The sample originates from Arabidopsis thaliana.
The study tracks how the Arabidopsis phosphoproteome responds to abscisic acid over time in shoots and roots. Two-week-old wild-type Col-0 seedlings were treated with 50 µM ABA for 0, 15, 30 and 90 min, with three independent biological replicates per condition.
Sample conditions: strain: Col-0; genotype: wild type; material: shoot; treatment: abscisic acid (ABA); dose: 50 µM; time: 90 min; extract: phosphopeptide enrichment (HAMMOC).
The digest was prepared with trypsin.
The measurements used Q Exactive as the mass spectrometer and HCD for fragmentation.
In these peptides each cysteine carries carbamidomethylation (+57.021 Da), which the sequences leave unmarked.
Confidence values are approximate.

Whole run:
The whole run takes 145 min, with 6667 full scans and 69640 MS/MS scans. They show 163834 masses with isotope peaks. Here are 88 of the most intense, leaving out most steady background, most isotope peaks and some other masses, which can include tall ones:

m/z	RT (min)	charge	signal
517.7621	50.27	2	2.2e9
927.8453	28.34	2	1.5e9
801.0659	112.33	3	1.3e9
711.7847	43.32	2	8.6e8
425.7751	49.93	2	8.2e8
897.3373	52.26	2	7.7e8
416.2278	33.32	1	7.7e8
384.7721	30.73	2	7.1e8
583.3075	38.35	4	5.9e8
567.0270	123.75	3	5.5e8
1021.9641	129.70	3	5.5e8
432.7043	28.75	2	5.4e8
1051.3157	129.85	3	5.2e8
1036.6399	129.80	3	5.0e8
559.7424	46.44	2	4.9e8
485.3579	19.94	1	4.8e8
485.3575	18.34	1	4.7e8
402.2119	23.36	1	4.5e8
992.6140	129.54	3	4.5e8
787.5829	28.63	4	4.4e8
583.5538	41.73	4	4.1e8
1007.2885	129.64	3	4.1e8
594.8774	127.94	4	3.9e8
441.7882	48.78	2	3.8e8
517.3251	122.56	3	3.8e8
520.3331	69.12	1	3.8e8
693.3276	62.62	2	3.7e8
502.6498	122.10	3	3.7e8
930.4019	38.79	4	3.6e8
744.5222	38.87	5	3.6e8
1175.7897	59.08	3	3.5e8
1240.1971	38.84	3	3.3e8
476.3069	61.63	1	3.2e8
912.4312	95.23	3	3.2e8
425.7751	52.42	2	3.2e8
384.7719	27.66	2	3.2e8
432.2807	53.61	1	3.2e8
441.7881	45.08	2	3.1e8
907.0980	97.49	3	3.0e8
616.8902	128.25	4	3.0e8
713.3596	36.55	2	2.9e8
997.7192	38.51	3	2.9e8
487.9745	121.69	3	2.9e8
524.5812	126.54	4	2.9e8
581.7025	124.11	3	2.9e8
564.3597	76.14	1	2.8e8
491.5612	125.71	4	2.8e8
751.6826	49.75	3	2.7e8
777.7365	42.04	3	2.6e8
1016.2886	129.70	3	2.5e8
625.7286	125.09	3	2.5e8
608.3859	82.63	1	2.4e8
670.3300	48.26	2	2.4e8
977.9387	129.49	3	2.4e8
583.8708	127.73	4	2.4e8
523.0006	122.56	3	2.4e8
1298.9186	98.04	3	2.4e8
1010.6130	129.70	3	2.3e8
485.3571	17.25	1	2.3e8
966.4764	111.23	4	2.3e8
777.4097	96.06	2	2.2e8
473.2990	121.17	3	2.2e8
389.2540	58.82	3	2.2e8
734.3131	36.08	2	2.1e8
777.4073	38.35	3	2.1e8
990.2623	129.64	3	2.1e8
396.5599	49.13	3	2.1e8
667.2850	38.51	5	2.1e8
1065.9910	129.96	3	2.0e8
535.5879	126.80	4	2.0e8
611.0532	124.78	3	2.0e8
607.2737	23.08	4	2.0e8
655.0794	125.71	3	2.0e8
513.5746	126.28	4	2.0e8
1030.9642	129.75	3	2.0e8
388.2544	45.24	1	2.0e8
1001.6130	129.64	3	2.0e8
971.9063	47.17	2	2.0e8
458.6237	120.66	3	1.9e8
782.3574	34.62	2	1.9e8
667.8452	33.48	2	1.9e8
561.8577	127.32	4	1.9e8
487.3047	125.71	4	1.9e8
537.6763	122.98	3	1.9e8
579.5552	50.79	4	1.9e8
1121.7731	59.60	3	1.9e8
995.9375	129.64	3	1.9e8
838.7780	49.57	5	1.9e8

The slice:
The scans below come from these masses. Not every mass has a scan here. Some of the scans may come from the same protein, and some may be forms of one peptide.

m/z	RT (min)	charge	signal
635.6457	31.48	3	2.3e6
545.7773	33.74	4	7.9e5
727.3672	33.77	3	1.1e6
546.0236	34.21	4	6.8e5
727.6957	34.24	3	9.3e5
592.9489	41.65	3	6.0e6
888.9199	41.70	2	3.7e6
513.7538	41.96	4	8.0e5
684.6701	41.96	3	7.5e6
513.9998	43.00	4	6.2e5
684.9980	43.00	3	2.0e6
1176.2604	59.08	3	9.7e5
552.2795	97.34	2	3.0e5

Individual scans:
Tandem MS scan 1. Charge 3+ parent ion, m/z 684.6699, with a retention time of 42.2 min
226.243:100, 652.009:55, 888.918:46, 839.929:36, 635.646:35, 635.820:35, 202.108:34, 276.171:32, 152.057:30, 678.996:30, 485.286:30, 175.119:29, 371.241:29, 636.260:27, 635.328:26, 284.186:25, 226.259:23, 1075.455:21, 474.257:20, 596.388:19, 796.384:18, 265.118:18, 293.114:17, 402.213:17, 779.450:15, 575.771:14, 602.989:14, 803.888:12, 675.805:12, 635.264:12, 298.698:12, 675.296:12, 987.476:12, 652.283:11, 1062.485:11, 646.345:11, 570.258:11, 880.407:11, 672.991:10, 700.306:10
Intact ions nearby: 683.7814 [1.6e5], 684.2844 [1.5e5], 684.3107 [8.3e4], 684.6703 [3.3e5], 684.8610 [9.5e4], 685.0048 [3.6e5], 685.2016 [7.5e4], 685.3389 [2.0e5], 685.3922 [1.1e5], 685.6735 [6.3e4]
What it could be:
1. FKGNSEDNGLINS[Phospho]PKPVR 90%
Source protein: Protein PLASTID MOVEMENT IMPAIRED 2 (PMI2, Q9C9N6)
Identified fragments:
* 175.119 = y(1)
* 371.241 = y(3)
* 596.388 = y(5)
* 298.698 = y(5)^2
* 888.918 = y(16)^2
* 635.646 = y(17)^3
* 276.171 = b(2)
* 1062.485 = b(10)
* 779.450 = y(7)-H3PO4
* 839.929 = y(16)-H3PO4^2
* 880.407 = y(16)-NH3^2
* 652.009 = precursor-H3PO4^3
* 678.996 = precursor-NH3^3

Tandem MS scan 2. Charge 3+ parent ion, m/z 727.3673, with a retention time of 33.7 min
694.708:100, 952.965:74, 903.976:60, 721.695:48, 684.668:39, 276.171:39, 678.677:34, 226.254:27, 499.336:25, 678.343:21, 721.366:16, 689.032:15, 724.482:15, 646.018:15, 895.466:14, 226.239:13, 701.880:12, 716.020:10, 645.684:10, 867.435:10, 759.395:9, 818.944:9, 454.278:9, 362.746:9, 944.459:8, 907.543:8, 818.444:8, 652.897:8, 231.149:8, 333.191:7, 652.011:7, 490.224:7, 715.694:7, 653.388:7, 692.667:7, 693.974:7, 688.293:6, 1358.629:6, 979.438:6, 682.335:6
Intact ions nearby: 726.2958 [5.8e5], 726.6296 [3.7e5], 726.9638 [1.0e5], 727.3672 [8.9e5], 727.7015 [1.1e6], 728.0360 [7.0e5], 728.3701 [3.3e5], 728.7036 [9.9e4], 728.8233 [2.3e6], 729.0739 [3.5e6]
Relative to scan 1, this peptide measures about 128.09 Da heavier. Recurring here: that scan's b(2). Moved by the same mass, divided by the ion's charge: scan 1's y(3) to 499.336 (y(4) here), y(5) to 724.482 (y(6) here), y(5)^2 to 362.746 (y(6)^2 here), y(16)^2 to 952.965 (y(17)^2 here), y(17)^3 to 678.343 (y(18)^3 here).
What it could be:
1. FKGNSEDNGLINS[Phospho]PKPVRK 90%
Source protein: Protein PLASTID MOVEMENT IMPAIRED 2 (PMI2, Q9C9N6)
Identified fragments:
* 499.336 = y(4)
* 724.482 = y(6)
* 362.746 = y(6)^2
* 701.880 = y(12)^2
* 759.395 = y(13)^2
* 867.435 = y(15)^2
* 952.965 = y(17)^2
* 678.343 = y(18)^3
* 276.171 = b(2)
* 333.191 = b(3)
* 907.543 = y(8)-H3PO4
* 454.278 = y(8)-H3PO4^2
* 652.897 = y(12)-H3PO4^2
* 818.444 = y(15)-H3PO4^2
* 903.976 = y(17)-H3PO4^2
* 944.459 = y(17)-NH3^2
* 1358.629 = b(13)-H3PO4
* 694.708 = precursor-H3PO4^3
* 721.366 = precursor-H2O^3
* 721.695 = precursor-NH3^3
* 678.677 = y(18)^3 13C
* 818.944 = y(15)-H3PO4^2 13C

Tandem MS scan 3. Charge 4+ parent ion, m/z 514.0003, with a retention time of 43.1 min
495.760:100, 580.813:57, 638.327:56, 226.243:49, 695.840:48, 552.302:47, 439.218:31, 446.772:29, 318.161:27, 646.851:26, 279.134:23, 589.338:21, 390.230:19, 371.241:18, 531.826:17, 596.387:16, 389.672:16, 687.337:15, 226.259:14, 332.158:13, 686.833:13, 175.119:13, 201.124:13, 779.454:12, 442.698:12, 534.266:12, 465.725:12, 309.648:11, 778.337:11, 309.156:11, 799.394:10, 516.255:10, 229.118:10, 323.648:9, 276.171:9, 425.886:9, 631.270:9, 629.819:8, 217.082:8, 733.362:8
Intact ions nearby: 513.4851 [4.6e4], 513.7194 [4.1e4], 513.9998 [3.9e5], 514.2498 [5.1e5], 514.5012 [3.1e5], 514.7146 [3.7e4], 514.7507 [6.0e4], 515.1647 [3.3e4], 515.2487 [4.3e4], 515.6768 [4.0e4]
Against scan 1, this peptide measures about 0.98 Da heavier. Recurring here: that scan's b(2), y(1), y(3) and y(5).
What it could be:
1. FKGNSEDN[Deamidated]GLINS[Phospho]PKPVR 90%
Source protein: Protein PLASTID MOVEMENT IMPAIRED 2 (PMI2, Q9C9N6)
Identified fragments:
* 175.119 = y(1)
* 371.241 = y(3)
* 596.387 = y(5)
* 439.218 = y(7)^2
* 495.760 = y(8)^2
* 552.302 = y(9)^2
* 580.813 = y(10)^2
* 638.327 = y(11)^2
* 425.886 = y(11)^3
* 695.840 = y(12)^2
* 276.171 = b(2)
* 534.266 = b(5)
* 332.158 = b(6)^2
* 778.337 = b(7)
* 389.672 = b(7)^2
* 779.454 = y(7)-H3PO4
* 390.230 = y(7)-H3PO4^2
* 446.772 = y(8)-H3PO4^2
* 531.826 = y(10)-H3PO4^2
* 589.338 = y(11)-H3PO4^2
* 629.819 = y(11)-NH3^2
* 646.851 = y(12)-H3PO4^2
* 686.833 = y(12)-H2O^2
* 516.255 = b(5)-H2O
* 323.648 = b(6)-NH3^2
* 217.082 = internal-SE
* 687.337 = y(12)-H2O^2 13C

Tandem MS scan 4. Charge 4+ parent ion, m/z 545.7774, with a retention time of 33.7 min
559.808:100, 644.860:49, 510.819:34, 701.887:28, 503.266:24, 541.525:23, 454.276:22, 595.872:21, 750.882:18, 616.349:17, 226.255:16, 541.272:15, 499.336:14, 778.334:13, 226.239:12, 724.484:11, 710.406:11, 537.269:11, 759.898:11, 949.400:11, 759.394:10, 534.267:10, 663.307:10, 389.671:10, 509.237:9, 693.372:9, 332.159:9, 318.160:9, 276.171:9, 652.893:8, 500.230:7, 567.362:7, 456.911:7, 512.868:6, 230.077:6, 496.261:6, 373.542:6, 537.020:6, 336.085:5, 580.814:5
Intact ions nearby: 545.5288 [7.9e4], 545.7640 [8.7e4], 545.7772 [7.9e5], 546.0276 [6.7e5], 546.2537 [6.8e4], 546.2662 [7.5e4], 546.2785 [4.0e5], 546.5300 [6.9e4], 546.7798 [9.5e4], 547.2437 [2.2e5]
Same neutral mass as scan 2, in a different charge state and at about the same time. Shared peaks include scan 2's b(2), y(4), y(6), y(12)^2 and y(13)^2.
What it could be:
1. FKGNSEDNGLINS[Phospho]PKPVRK 99%
Source protein: Protein PLASTID MOVEMENT IMPAIRED 2 (PMI2, Q9C9N6)
Identified fragments:
* 499.336 = y(4)
* 724.484 = y(6)
* 503.266 = y(8)^2
* 559.808 = y(9)^2
* 373.542 = y(9)^3
* 616.349 = y(10)^2
* 644.860 = y(11)^2
* 701.887 = y(12)^2
* 759.394 = y(13)^2
* 276.171 = b(2)
* 534.267 = b(5)
* 663.307 = b(6)
* 332.159 = b(6)^2
* 778.334 = b(7)
* 389.671 = b(7)^2
* 949.400 = b(9)
* 454.276 = y(8)-H3PO4^2
* 510.819 = y(9)-H3PO4^2
* 567.362 = y(10)-H3PO4^2
* 595.872 = y(11)-H3PO4^2
* 652.893 = y(12)-H3PO4^2
* 693.372 = y(12)-NH3^2
* 710.406 = y(13)-H3PO4^2
* 750.882 = y(13)-NH3^2
* 541.272 = precursor-H2O^4
* 541.525 = precursor-NH3^4
* 230.077 = internal-DN
* 759.898 = y(13)^2 13C

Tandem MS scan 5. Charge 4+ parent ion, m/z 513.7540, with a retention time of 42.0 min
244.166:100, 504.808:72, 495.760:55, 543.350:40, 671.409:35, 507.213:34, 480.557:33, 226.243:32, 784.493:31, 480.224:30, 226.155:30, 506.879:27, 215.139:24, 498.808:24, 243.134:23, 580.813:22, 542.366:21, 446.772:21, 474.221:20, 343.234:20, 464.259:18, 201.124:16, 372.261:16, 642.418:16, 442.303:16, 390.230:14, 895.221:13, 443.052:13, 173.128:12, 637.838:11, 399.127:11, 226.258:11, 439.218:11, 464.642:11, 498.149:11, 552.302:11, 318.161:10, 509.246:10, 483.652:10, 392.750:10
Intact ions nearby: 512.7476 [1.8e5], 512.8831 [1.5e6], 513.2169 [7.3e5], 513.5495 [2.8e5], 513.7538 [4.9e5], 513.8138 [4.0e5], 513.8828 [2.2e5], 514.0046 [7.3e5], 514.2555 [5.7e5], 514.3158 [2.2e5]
Relative to scan 3, the neutral mass is about 0.99 Da lighter. Recurring here: that scan's y(7)^2, y(8)^2, y(9)^2 and y(10)^2. Moved by the same mass, divided by the ion's charge: scan 3's y(11)^2 to 637.838.
What it could be:
1. FKGNSEDNGLINS[Phospho]PKPVR 90%
Source protein: Protein PLASTID MOVEMENT IMPAIRED 2 (PMI2, Q9C9N6)
Identified fragments:
* 439.218 = y(7)^2
* 495.760 = y(8)^2
* 552.302 = y(9)^2
* 580.813 = y(10)^2
* 637.838 = y(11)^2
* 390.230 = y(7)-H3PO4^2
* 446.772 = y(8)-H3PO4^2
* 509.246 = precursor-H2O^4

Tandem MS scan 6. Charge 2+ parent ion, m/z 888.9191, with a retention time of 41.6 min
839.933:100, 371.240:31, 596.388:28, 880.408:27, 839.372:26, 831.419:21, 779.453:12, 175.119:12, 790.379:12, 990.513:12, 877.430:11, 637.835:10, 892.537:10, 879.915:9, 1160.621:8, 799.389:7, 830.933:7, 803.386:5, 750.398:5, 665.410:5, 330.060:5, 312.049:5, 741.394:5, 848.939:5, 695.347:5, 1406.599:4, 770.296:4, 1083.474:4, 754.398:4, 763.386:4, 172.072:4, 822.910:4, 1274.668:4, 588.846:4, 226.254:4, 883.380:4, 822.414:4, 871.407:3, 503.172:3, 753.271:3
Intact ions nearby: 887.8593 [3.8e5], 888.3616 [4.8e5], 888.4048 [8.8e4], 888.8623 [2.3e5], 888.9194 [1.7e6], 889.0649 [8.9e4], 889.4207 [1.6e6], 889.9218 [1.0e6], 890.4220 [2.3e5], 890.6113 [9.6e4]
Against scan 1, this peptide measures about 275.16 Da lighter. Shared peaks include that scan's y(1), y(3) and y(5).
What it could be:
1. GNSEDNGLINS[Phospho]PKPVR 99%
Source protein: Protein PLASTID MOVEMENT IMPAIRED 2 (PMI2, Q9C9N6)
Identified fragments:
* 175.119 = y(1)
* 371.240 = y(3)
* 596.388 = y(5)
* 763.386 = y(6)
* 877.430 = y(7)
* 990.513 = y(8)
* 1160.621 = y(10)
* 1274.668 = y(11)
* 637.835 = y(11)^2
* 695.347 = y(12)^2
* 803.386 = y(14)^2
* 172.072 = b(2)
* 503.172 = b(5)
* 1406.599 = b(13)
* 665.410 = y(6)-H3PO4
* 779.453 = y(7)-H3PO4
* 892.537 = y(8)-H3PO4
* 588.846 = y(11)-H3PO4^2
* 754.398 = y(14)-H3PO4^2
* 770.296 = b(8)-NH3
* 883.380 = b(9)-NH3
* 1083.474 = b(11)-H3PO4
* 839.933 = precursor-H3PO4^2
* 879.915 = precursor-H2O^2
* 880.408 = precursor-NH3^2

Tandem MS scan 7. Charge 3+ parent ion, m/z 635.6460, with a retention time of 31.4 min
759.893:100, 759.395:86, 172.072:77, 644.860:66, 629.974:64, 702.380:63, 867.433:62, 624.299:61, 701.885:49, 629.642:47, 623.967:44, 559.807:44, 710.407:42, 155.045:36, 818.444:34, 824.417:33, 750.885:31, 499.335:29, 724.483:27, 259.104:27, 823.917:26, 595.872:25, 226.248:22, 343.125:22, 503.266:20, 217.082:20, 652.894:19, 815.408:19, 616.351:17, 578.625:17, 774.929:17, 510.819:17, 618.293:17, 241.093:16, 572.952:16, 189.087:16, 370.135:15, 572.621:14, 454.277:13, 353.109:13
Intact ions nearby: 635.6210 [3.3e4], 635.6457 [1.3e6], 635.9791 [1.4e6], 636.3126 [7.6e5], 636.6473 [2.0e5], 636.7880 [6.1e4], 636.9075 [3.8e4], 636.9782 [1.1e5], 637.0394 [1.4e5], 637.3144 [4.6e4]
Relative to scan 6, the neutral mass is about 128.09 Da heavier. Shared peaks include that scan's b(2). Moved by the same mass, divided by the ion's charge: scan 6's y(3) to 499.335 (y(4) here), y(5) to 724.483 (y(6) here), y(11)^2 to 701.885 (y(12)^2 here), y(12)^2 to 759.395 (y(13)^2 here), y(14)^2 to 867.433 (y(15)^2 here).
What it could be:
1. GNSEDNGLINS[Phospho]PKPVRK 99%
Source protein: Protein PLASTID MOVEMENT IMPAIRED 2 (PMI2, Q9C9N6)
Identified fragments:
* 499.335 = y(4)
* 724.483 = y(6)
* 503.266 = y(8)^2
* 559.807 = y(9)^2
* 616.351 = y(10)^2
* 644.860 = y(11)^2
* 701.885 = y(12)^2
* 759.395 = y(13)^2
* 823.917 = y(14)^2
* 867.433 = y(15)^2
* 578.625 = y(15)^3
* 172.072 = b(2)
* 259.104 = b(3)
* 454.277 = y(8)-H3PO4^2
* 510.819 = y(9)-H3PO4^2
* 595.872 = y(11)-H3PO4^2
* 652.894 = y(12)-H3PO4^2
* 710.407 = y(13)-H3PO4^2
* 750.885 = y(13)-NH3^2
* 774.929 = y(14)-H3PO4^2
* 815.408 = y(14)-NH3^2
* 818.444 = y(15)-H3PO4^2
* 155.045 = b(2)-NH3
* 241.093 = b(3)-H2O
* 370.135 = b(4)-H2O
* 629.642 = precursor-H2O^3
* 629.974 = precursor-NH3^3
* 189.087 = internal-SE-CO
* 217.082 = internal-SE
* 702.380 = y(12)^2 13C
* 759.893 = y(13)^2 13C
* 824.417 = y(14)^2 13C

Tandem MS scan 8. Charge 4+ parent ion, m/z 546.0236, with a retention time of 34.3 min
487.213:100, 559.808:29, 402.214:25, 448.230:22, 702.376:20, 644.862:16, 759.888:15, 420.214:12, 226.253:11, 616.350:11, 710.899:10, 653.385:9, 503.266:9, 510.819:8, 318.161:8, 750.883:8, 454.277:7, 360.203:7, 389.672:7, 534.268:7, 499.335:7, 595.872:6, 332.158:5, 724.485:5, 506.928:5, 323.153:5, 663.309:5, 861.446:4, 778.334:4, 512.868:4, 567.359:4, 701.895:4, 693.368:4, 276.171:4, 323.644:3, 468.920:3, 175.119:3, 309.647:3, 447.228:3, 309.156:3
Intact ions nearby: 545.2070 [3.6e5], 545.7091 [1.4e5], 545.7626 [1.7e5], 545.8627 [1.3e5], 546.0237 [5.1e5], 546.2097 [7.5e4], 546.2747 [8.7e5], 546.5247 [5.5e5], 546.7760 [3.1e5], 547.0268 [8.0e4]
Compared with scan 4, this peptide measures about 0.98 Da heavier. Recurring here: scan 4's b(7), b(7)^2, y(4), y(6), y(8)^2, y(9)^2, y(10)^2 and y(11)^2. Moved by the same mass, divided by the ion's charge: scan 4's y(12)^2 to 702.376, y(13)^2 to 759.888.
What it could be:
1. FKGNSEDN[Deamidated]GLINS[Phospho]PKPVRK 90%
Source protein: Protein PLASTID MOVEMENT IMPAIRED 2 (PMI2, Q9C9N6)
Identified fragments:
* 499.335 = y(4)
* 724.485 = y(6)
* 503.266 = y(8)^2
* 559.808 = y(9)^2
* 616.350 = y(10)^2
* 644.862 = y(11)^2
* 702.376 = y(12)^2
* 759.888 = y(13)^2
* 506.928 = y(13)^3
* 276.171 = b(2)
* 534.268 = b(5)
* 663.309 = b(6)
* 332.158 = b(6)^2
* 778.334 = b(7)
* 389.672 = b(7)^2
* 454.277 = y(8)-H3PO4^2
* 510.819 = y(9)-H3PO4^2
* 567.359 = y(10)-H3PO4^2
* 595.872 = y(11)-H3PO4^2
* 653.385 = y(12)-H3PO4^2
* 693.368 = y(12)-H2O^2
* 710.899 = y(13)-H3PO4^2
* 750.883 = y(13)-H2O^2
* 323.153 = b(6)-H2O^2
* 323.644 = b(6)-NH3^2

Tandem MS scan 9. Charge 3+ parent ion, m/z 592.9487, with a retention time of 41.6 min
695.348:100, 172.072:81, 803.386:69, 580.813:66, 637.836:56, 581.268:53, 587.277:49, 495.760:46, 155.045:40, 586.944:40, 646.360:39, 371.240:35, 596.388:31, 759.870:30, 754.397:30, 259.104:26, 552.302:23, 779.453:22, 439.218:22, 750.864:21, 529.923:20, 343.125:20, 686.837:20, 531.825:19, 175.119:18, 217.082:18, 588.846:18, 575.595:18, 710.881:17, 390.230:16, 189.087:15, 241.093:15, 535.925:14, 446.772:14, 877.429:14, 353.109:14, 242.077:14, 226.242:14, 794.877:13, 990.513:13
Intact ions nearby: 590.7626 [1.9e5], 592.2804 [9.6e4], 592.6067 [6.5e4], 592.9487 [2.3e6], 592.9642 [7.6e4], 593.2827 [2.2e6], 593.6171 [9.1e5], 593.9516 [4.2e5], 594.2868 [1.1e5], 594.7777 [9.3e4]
Same neutral mass as scan 6, in a different charge state and at about the same time. Recurring here: scan 6's y(1), y(3), y(5), y(7), y(8), y(11)^2, y(12)^2 and y(14)^2.
What it could be:
1. GNSEDNGLINS[Phospho]PKPVR 99%
Source protein: Protein PLASTID MOVEMENT IMPAIRED 2 (PMI2, Q9C9N6)
Identified fragments:
* 175.119 = y(1)
* 371.240 = y(3)
* 596.388 = y(5)
* 877.429 = y(7)
* 439.218 = y(7)^2
* 990.513 = y(8)
* 495.760 = y(8)^2
* 552.302 = y(9)^2
* 580.813 = y(10)^2
* 637.836 = y(11)^2
* 695.348 = y(12)^2
* 759.870 = y(13)^2
* 803.386 = y(14)^2
* 535.925 = y(14)^3
* 172.072 = b(2)
* 259.104 = b(3)
* 779.453 = y(7)-H3PO4
* 390.230 = y(7)-H3PO4^2
* 446.772 = y(8)-H3PO4^2
* 531.825 = y(10)-H3PO4^2
* 588.846 = y(11)-H3PO4^2
* 646.360 = y(12)-H3PO4^2
* 686.837 = y(12)-NH3^2
* 710.881 = y(13)-H3PO4^2
* 750.864 = y(13)-H2O^2
* 754.397 = y(14)-H3PO4^2
* 794.877 = y(14)-NH3^2
* 155.045 = b(2)-NH3
* 241.093 = b(3)-H2O
* 242.077 = b(3)-NH3
* 586.944 = precursor-H2O^3
* 587.277 = precursor-NH3^3
* 189.087 = internal-SE-CO
* 217.082 = internal-SE

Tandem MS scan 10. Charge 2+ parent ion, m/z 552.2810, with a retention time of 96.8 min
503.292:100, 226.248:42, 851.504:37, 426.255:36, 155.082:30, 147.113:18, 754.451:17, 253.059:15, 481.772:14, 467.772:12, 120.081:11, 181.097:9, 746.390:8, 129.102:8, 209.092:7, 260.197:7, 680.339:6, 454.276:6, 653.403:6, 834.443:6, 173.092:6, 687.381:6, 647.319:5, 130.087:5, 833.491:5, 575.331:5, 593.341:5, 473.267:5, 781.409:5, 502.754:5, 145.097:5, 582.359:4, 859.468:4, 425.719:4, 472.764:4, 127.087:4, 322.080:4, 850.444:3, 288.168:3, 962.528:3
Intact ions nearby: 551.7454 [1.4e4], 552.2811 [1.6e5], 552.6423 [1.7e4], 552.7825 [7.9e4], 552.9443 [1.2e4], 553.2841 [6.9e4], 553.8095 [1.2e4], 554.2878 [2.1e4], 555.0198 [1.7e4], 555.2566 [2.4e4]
What it could be:
1. AT[Phospho]PTFFVIK 99%
Source protein: Protein PLASTID MOVEMENT IMPAIRED 2 (PMI2, Q9C9N6)
Identified fragments:
* 147.113 = y(1)
* 260.197 = y(2)
* 653.403 = y(5)
* 754.451 = y(6)
* 851.504 = y(7)
* 426.255 = y(7)^2
* 253.059 = b(2)
* 129.102 = y(1)-H2O
* 130.087 = y(1)-NH3
* 833.491 = y(7)-H2O
* 467.772 = y(8)-H3PO4^2
* 155.082 = b(2)-H3PO4
* 647.319 = b(6)-H3PO4
* 746.390 = b(7)-H3PO4
* 859.468 = b(8)-H3PO4
* 503.292 = precursor-H3PO4^2
* 120.081 = F immonium

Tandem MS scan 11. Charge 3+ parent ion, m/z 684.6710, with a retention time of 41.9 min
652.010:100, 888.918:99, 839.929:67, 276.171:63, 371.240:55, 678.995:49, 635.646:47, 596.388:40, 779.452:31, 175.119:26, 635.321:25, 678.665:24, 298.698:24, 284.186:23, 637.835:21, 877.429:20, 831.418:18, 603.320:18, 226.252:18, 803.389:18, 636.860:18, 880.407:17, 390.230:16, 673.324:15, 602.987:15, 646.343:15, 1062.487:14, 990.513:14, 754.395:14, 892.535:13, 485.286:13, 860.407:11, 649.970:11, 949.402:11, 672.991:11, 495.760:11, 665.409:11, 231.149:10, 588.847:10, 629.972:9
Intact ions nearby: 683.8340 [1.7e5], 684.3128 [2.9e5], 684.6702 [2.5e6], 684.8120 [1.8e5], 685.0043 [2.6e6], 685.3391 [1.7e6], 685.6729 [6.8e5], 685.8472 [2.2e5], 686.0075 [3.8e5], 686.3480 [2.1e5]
Same precursor as scan 1 and at about the same time. Shared peaks include that scan's b(2), b(10), y(1), y(3), y(5), y(5)^2, y(16)^2 and y(17)^3.
What it could be:
1. FKGNSEDNGLINS[Phospho]PKPVR 99%
Source protein: Protein PLASTID MOVEMENT IMPAIRED 2 (PMI2, Q9C9N6)
Identified fragments:
* 175.119 = y(1)
* 371.240 = y(3)
* 596.388 = y(5)
* 298.698 = y(5)^2
* 877.429 = y(7)
* 990.513 = y(8)
* 495.760 = y(8)^2
* 637.835 = y(11)^2
* 803.389 = y(14)^2
* 860.407 = y(15)^2
* 888.918 = y(16)^2
* 635.646 = y(17)^3
* 276.171 = b(2)
* 949.402 = b(9)
* 1062.487 = b(10)
* 665.409 = y(6)-H3PO4
* 779.452 = y(7)-H3PO4
* 390.230 = y(7)-H3PO4^2
* 892.535 = y(8)-H3PO4
* 588.847 = y(11)-H3PO4^2
* 754.395 = y(14)-H3PO4^2
* 839.929 = y(16)-H3PO4^2
* 880.407 = y(16)-NH3^2
* 652.010 = precursor-H3PO4^3
* 678.665 = precursor-H2O^3
* 678.995 = precursor-NH3^3

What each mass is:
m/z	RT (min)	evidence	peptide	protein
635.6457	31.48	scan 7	GNSEDNGLINS[Phospho]PKPVRK	PMI2
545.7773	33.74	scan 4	FKGNSEDNGLINS[Phospho]PKPVRK	PMI2
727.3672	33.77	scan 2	FKGNSEDNGLINS[Phospho]PKPVRK	PMI2
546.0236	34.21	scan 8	FKGNSEDN[Deamidated]GLINS[Phospho]PKPVRK	PMI2
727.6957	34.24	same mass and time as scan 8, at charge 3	FKGNSEDN[Deamidated]GLINS[Phospho]PKPVRK	PMI2
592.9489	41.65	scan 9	GNSEDNGLINS[Phospho]PKPVR	PMI2
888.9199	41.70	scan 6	GNSEDNGLINS[Phospho]PKPVR	PMI2
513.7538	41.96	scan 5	FKGNSEDNGLINS[Phospho]PKPVR	PMI2
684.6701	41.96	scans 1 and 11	FKGNSEDNGLINS[Phospho]PKPVR	PMI2
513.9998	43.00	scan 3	FKGNSEDN[Deamidated]GLINS[Phospho]PKPVR	PMI2
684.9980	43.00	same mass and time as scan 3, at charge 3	FKGNSEDN[Deamidated]GLINS[Phospho]PKPVR	PMI2
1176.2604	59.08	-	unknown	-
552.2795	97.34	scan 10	AT[Phospho]PTFFVIK	PMI2

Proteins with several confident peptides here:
- Scans 1, 2, 3, 4, 5, 6, 7, 8, 9, 10 and 11: 5 peptides of Protein PLASTID MOVEMENT IMPAIRED 2 (PMI2, Q9C9N6). These scans cover residues 533-551 and 576-584 of its 607 residues.